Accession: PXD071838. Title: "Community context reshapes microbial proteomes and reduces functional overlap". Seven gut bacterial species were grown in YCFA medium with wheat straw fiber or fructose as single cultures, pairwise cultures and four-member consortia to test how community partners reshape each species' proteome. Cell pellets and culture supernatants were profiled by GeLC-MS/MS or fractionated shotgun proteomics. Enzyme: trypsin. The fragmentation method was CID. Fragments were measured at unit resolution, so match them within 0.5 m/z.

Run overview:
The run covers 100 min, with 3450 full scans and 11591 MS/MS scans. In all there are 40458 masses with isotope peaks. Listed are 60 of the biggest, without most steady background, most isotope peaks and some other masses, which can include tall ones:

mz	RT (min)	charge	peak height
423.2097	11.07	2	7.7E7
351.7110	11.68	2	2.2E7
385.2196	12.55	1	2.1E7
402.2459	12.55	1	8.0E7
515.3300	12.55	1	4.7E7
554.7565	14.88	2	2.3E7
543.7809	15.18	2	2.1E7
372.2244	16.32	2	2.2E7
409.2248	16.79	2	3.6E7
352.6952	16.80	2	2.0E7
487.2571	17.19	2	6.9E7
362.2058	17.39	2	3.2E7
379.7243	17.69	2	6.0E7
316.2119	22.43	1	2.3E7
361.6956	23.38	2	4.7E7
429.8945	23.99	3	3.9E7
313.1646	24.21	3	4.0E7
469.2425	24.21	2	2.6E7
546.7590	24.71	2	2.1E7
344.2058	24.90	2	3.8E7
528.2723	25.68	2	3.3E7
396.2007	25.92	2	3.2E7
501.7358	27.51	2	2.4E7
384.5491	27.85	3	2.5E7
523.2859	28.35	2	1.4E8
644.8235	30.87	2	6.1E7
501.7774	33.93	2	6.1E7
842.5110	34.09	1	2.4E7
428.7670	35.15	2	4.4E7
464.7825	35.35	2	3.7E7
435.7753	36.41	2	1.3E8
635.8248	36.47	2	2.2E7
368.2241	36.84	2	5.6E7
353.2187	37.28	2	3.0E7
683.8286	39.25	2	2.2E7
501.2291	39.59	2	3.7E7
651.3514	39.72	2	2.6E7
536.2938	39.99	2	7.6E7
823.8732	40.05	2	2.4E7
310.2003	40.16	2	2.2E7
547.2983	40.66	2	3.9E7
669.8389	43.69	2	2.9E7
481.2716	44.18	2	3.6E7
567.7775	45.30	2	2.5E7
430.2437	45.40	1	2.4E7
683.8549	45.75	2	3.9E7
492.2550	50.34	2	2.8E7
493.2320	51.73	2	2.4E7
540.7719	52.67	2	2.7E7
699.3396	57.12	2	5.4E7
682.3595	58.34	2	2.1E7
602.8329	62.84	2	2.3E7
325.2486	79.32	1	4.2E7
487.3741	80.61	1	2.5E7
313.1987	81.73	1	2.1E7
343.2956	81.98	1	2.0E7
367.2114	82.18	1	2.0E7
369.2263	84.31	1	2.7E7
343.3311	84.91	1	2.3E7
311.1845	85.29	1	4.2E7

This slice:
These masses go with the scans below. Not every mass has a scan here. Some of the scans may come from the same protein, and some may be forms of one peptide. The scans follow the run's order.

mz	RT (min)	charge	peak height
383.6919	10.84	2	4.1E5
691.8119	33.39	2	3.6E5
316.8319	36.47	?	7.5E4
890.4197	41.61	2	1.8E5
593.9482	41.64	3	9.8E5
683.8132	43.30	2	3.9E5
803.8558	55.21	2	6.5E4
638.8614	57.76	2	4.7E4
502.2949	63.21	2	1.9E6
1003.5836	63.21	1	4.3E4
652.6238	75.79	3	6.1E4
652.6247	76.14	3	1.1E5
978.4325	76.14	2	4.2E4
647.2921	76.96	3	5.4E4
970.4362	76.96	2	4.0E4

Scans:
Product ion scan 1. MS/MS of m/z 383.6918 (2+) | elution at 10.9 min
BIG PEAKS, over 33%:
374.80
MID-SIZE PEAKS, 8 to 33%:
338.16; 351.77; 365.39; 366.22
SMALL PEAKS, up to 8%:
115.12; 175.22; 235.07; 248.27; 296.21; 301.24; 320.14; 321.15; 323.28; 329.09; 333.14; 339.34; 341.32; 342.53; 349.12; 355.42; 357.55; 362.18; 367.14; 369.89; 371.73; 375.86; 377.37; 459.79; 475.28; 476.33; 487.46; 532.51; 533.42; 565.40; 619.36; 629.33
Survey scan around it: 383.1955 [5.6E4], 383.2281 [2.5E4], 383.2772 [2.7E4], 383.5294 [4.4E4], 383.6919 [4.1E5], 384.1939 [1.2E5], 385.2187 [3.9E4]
Marked peaks:
235.07: b2
362.18: y3
374.80: prec-H2O++
475.28: y4
619.36: y6
Likeliest peptide: M(+15.99)SGINTK
ID confidence: 0.99

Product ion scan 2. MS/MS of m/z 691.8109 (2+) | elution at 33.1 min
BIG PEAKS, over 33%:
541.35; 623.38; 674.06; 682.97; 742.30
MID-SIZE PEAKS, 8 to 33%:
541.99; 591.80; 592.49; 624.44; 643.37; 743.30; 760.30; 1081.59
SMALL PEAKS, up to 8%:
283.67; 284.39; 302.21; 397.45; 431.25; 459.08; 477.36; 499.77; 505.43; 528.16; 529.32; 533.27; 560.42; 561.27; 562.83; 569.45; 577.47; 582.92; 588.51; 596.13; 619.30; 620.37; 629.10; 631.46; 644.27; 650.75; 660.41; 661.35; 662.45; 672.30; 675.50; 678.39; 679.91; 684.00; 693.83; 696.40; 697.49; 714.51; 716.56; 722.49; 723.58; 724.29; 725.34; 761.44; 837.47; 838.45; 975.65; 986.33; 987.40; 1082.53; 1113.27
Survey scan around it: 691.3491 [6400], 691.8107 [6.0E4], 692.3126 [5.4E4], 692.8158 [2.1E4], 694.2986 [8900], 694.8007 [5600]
Marked peaks:
302.21: b3
541.35: y9++
591.80: y10++
623.38: y5
624.44: y5 13C
643.37: b6-H2O
644.27: b6-H2O 13C
661.35: b6
682.97: prec-H2O++
722.49: y6
723.58: y6 13C
742.30: b7-H2O
743.30: b7-H2O 13C
760.30: b7
761.44: b7 13C
837.47: y7
838.45: y7 13C
1081.59: y9
1082.53: y9 13C
Likeliest peptide: EATPM(+15.99)DVPEYSK
ID confidence: 0.99

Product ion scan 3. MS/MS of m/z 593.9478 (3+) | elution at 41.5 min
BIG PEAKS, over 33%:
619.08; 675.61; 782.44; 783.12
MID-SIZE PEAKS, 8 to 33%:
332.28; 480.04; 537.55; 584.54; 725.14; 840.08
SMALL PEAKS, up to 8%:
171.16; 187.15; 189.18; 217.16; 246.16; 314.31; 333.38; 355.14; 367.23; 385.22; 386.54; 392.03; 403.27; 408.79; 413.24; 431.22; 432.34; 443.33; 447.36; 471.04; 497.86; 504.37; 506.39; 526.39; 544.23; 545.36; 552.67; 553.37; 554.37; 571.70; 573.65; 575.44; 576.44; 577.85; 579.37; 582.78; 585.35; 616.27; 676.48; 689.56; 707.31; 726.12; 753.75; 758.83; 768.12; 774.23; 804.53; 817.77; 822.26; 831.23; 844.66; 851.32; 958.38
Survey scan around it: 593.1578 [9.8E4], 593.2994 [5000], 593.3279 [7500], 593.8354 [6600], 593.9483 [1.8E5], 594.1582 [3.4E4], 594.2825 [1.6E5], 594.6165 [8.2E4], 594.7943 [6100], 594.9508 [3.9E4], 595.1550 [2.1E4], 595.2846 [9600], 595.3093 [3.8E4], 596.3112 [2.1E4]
Marked peaks:
217.16: b2
332.28: b3
480.04: y8++
526.39: b5-H2O
537.55: y9++
544.23: b5
545.36: b5 13C
619.08: y10++ or y5
675.61: y11++
707.31: b6
725.14: y12++
768.12: b13++
782.44: y13++
840.08: y14++
Likeliest peptide: TDDVLYDPNKDEEVK
ID confidence: 0.99

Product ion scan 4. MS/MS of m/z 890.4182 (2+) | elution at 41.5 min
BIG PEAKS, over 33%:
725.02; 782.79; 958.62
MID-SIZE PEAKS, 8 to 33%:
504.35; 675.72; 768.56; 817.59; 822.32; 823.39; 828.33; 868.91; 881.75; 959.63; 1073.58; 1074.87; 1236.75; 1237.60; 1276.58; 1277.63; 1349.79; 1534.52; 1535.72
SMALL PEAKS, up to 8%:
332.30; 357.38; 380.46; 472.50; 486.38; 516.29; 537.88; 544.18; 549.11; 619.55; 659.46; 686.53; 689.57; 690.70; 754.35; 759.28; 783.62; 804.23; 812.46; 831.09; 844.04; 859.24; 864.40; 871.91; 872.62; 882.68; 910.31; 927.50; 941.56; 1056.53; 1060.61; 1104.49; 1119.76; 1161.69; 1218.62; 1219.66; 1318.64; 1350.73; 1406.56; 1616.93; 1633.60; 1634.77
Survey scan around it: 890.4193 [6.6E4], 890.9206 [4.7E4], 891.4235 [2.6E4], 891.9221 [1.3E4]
Same neutral mass as scan 3, at another charge and at about the same time. The peaks in common include that scan's b3, b5, y11++, y12++ and y13++.
Marked peaks:
332.30: b3
357.38: y3-H2O
486.38: y4-H2O
504.35: y4
516.29: a5
544.18: b5
675.72: y11++
689.57: b6-H2O
725.02: y12++
782.79: y13++
817.59: b14++
822.32: b7
823.39: b7 13C
881.75: prec-H2O++
941.56: y8-NH3
958.62: y8
959.63: y8 13C
1056.53: y9-NH3
1073.58: y9
1161.69: b10
1218.62: y10-H2O
1219.66: y10-NH3
1236.75: y10
1237.60: y10 13C
1276.58: b11
1349.79: y11
1350.73: y11 13C
1534.52: b13
1535.72: b13 13C
1633.60: b14
1634.77: b14 13C
Likeliest peptide: TDDVLYDPNKDEEVK
ID confidence: 0.99

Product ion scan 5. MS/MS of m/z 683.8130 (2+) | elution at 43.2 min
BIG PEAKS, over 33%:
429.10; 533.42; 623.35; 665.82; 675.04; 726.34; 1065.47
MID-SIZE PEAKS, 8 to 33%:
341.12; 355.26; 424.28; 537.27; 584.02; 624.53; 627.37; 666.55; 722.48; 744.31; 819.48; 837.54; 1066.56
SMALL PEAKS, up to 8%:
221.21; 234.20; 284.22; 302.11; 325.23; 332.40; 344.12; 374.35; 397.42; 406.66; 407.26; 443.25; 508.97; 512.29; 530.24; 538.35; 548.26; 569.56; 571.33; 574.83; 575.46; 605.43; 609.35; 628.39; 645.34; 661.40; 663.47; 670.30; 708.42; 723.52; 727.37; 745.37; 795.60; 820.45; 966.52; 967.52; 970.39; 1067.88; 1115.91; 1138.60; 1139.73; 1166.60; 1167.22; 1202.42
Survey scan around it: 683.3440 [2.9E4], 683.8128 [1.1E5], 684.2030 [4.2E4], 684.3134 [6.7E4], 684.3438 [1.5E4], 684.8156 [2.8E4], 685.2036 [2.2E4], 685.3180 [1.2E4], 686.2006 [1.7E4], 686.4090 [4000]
Relative to scan 2, the neutral mass is about 16.00 Da lighter. The peaks in common include scan 2's b3, y5, y6 and y7. Shifted by that mass, divided by the ion's charge: that scan's b6 to 645.34, b7 to 744.31, y9 to 1065.47, y9++ to 533.42, y10++ to 584.02.
Marked peaks:
234.20: y2
284.22: b3-H2O
302.11: b3
512.29: b5-H2O
530.24: b5
533.42: y9++
584.02: y10++
623.35: y5
624.53: y5 13C
627.37: b6-H2O
628.39: b6-H2O 13C
645.34: b6
675.04: prec-H2O++
722.48: y6
723.52: y6 13C
726.34: b7-H2O
727.37: b7-H2O 13C
744.31: b7
745.37: b7 13C
819.48: y7-H2O
837.54: y7
970.39: b9
1065.47: y9
1066.56: y9 13C
1166.60: y10
1202.42: b11-H2O
Likeliest peptide: EATPMDVPEYSK
ID confidence: 0.99

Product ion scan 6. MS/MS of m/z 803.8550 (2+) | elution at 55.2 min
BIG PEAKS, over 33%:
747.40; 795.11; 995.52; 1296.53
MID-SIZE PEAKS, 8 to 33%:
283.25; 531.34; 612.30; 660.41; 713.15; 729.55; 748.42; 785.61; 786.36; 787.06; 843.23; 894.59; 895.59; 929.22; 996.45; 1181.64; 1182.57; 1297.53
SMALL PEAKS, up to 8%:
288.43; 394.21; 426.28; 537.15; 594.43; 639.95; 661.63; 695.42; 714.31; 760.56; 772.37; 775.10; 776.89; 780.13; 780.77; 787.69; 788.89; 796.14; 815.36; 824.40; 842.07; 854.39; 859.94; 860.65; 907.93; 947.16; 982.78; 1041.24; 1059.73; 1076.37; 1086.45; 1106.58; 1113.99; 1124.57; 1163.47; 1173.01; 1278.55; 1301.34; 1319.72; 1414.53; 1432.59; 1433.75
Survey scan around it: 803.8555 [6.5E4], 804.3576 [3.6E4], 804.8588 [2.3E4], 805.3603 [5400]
Marked peaks:
283.25: a2
426.28: b3
531.34: y4
612.30: b5
660.41: y5
695.42: b6-H2O
747.40: y6
748.42: y6 13C
795.11: prec-H2O++
894.59: y7
895.59: y7 13C
995.52: y8
996.45: y8 13C
1076.37: b9
1106.58: y9-H2O
1124.57: y9
1181.64: y10
1278.55: y11-H2O
1296.53: y11
1297.53: y11 13C
1432.59: b12
1433.75: b12 13C
Likeliest peptide: YFN(+0.98)GETFSENEIR
ID confidence: 0.99

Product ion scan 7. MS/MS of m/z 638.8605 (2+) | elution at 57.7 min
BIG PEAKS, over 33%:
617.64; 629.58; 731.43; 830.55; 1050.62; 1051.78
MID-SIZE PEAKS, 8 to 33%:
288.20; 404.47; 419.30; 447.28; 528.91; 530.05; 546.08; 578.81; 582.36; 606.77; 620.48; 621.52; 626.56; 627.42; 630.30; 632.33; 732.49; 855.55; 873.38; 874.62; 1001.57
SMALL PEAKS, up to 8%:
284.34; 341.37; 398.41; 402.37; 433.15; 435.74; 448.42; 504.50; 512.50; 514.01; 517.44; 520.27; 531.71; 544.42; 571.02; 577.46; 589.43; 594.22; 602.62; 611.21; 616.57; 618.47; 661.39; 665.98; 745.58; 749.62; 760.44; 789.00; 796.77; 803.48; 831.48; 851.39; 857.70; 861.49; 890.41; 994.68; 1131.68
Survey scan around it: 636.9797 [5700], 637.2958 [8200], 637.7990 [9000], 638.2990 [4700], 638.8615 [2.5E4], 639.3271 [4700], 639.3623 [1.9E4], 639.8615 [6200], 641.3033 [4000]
Marked peaks:
284.34: b3
404.47: y3
419.30: a4
447.28: b4
517.44: y4
582.36: y10++
616.57: y5
629.58: prec-H2O++
661.39: b6
731.43: y6
732.49: y6 13C
760.44: b7
830.55: y7
831.48: y7 13C
855.55: b8-H2O
873.38: b8
1001.57: b9
1050.62: y9
1051.78: y9 13C
Likeliest peptide: LIGYVN(+0.98)VIQEK
ID confidence: 0.98

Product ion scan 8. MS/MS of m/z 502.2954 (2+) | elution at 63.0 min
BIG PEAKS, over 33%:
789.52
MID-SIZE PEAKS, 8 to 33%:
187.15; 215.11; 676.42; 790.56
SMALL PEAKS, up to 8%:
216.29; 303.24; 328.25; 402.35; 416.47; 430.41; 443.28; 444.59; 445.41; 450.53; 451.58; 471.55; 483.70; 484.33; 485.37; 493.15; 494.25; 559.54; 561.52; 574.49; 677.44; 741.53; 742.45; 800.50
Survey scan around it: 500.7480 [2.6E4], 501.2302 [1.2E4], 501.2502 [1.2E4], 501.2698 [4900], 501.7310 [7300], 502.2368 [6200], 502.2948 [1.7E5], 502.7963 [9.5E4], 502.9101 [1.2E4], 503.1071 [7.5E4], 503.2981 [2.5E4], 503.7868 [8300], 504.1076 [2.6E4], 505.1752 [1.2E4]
Marked peaks:
187.15: a2 or y2-NH3
215.11: b2
328.25: b3
443.28: b4
561.52: y5
676.42: y6
677.44: y6 13C
789.52: y7
790.56: y7 13C
800.50: b7
Likeliest peptide: TIIDPFIGK
ID confidence: 0.99

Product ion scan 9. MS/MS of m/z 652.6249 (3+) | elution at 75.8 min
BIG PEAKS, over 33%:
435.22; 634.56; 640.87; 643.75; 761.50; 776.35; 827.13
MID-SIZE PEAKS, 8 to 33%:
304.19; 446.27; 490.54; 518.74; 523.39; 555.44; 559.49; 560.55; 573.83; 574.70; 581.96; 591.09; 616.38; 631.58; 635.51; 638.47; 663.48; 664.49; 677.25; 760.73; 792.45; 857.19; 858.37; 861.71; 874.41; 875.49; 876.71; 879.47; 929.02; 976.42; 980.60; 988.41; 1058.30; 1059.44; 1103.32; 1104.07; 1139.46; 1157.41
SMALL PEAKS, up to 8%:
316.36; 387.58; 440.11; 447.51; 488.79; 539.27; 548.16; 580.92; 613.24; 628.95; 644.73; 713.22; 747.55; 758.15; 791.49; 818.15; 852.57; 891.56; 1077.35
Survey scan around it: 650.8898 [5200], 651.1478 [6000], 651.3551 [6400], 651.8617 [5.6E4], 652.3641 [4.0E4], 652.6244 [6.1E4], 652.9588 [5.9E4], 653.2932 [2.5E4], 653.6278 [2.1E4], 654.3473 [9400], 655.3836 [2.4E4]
Marked peaks:
304.19: y2
435.22: y3
488.79: b9++
539.27: b10++
548.16: y4
555.44: y9++
573.83: b11-H2O++
581.96: y10-H2O++
591.09: y10++
638.47: b12-H2O++
663.48: y5
677.25: b6
761.50: b14++
776.35: b7
792.45: y6
827.13: b15++
879.47: y7
891.56: b16++
976.42: b9
980.60: y8
1059.44: b10-H2O
1077.35: b10
Likeliest peptide: DTLM(+15.99)EAVAETSEDLMER
ID confidence: 0.99

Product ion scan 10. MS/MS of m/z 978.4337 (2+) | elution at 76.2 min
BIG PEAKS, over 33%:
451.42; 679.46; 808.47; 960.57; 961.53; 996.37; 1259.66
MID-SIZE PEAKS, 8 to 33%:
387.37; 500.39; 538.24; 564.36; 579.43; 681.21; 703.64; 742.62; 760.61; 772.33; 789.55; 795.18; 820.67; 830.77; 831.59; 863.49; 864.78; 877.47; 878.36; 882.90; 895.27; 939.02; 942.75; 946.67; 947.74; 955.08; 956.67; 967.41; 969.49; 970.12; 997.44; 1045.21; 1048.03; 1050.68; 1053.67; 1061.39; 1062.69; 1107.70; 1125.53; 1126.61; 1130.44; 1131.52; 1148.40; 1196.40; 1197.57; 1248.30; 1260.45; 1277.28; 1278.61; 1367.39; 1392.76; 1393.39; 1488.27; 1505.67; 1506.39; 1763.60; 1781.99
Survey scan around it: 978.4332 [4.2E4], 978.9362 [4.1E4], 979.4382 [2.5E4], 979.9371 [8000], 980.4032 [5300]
Marked peaks:
451.42: y3
564.36: y4
679.46: y5
742.62: b7-H2O
760.61: b7
808.47: y6
831.59: b8
877.47: y7-H2O
895.27: y7
960.57: b9
961.53: b9 13C
969.49: prec-H2O++
996.37: y8
997.44: y8 13C
1061.39: b10
1125.53: y9
1126.61: y9 13C
1130.44: b11-H2O
1131.52: b11-H2O 13C
1148.40: b11
1196.40: y10
1259.66: b12-H2O
1278.61: y11-NH3
1392.76: b13
1505.67: b14
1781.99: b16
Likeliest peptide: DTLMEAVAETSEDLM(+15.99)ER
ID confidence: 0.99

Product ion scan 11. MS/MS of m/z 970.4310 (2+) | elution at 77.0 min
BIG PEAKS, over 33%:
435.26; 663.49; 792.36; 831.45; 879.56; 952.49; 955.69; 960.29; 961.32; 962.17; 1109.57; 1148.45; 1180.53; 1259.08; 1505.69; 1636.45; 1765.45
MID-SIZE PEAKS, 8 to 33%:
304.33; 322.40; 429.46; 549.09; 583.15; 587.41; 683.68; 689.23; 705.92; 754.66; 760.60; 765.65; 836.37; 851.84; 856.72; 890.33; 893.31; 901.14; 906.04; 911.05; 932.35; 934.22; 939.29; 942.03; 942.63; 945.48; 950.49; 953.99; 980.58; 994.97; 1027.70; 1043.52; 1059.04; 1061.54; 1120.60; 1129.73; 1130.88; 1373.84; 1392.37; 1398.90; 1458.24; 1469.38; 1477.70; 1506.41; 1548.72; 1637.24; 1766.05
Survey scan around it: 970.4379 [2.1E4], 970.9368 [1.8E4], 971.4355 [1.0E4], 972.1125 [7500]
Compared with scan 10, this peptide measures about 16.01 Da lighter. The peaks in common include scan 10's b7, b8, b9, b10, b11, b13 and b14. Shifted by that mass: scan 10's y3 to 435.26, y5 to 663.49, y6 to 792.36, y7 to 879.56, y8 to 980.58.
Marked peaks:
304.33: y2
435.26: y3
663.49: y5
760.60: b7
792.36: y6
831.45: b8
879.56: y7
960.29: b9
961.32: prec-H2O++
980.58: y8
1043.52: b10-H2O
1061.54: b10
1109.57: y9
1148.45: b11
1180.53: y10
1392.37: b13
1477.70: a14
1505.69: b14
Likeliest peptide: DTLMEAVAETSEDLMER
ID confidence: 0.99

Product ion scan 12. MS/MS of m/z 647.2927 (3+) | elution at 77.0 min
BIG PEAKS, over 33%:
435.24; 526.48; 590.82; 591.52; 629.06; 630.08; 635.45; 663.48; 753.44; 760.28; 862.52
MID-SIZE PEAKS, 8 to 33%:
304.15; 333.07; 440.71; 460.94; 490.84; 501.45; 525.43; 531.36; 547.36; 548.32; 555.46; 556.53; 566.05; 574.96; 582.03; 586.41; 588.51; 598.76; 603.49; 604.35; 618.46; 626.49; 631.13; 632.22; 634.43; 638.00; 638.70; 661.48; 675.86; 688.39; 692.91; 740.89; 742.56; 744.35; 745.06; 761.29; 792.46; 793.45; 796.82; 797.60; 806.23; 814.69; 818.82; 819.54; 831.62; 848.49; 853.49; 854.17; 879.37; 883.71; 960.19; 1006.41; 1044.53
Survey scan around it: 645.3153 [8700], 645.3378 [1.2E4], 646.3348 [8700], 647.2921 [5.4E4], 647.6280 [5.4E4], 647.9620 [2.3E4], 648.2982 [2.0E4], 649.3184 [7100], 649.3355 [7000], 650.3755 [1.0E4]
The same neutral mass as scan 11, in a different charge state and at about the same time. The peaks in common include scan 11's b7, y2, y3, y5, y6 and y7.
Marked peaks:
304.15: y2
435.24: y3
490.84: y8++
531.36: b10++ or y4-NH3
548.32: y4
555.46: y9++
574.96: b11++
590.82: y10++
661.48: b6
663.48: y5
675.86: y12++
753.44: b14++
760.28: b7
761.29: b7 13C
792.46: y6
793.45: y6 13C
806.23: y14++
818.82: b15++
862.52: y15++
879.37: y7
883.71: b16++
Likeliest peptide: DTLMEAVAETSEDLMER
ID confidence: 0.99

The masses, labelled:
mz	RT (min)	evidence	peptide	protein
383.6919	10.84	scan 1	M(+15.99)SGINTK	Elongation factor G (A0A1M5ZJ88)
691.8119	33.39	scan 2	EATPM(+15.99)DVPEYSK	Elongation factor G (A0A1M5ZJ88)
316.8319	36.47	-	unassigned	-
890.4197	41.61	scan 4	TDDVLYDPNKDEEVK	Elongation factor G (A0A1M5ZJ88)
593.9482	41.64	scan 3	TDDVLYDPNKDEEVK	Elongation factor G (A0A1M5ZJ88)
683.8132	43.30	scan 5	EATPMDVPEYSK	Elongation factor G (A0A1M5ZJ88)
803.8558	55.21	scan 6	YFN(+0.98)GETFSENEIR	Elongation factor G (A0A1M5ZJ88)
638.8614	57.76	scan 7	LIGYVN(+0.98)VIQEK	Elongation factor G (A0A1M5ZJ88)
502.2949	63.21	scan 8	TIIDPFIGK	Elongation factor G (A0A1M5ZJ88)
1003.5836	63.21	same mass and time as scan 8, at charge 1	TIIDPFIGK	Elongation factor G (A0A1M5ZJ88)
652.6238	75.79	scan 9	DTLM(+15.99)EAVAETSEDLMER	Elongation factor G (A0A1M5ZJ88)
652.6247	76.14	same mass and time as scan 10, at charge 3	DTLMEAVAETSEDLM(+15.99)ER	Elongation factor G (A0A1M5ZJ88)
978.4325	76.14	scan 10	DTLMEAVAETSEDLM(+15.99)ER	Elongation factor G (A0A1M5ZJ88)
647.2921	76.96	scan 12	DTLMEAVAETSEDLMER	Elongation factor G (A0A1M5ZJ88)
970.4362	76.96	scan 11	DTLMEAVAETSEDLMER	Elongation factor G (A0A1M5ZJ88)

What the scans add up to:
- Scans 1, 2, 3, 4, 5, 6, 7, 8, 9, 10, 11 and 12: 7 peptides of Elongation factor G (SAMN02745229_02341, A0A1M5ZJ88, Butyrivibrio fibrisolvens). These scans cover residues 171-181, 189-200, 208-237, 282-288, 310-318 and 331-345 of its 697 residues.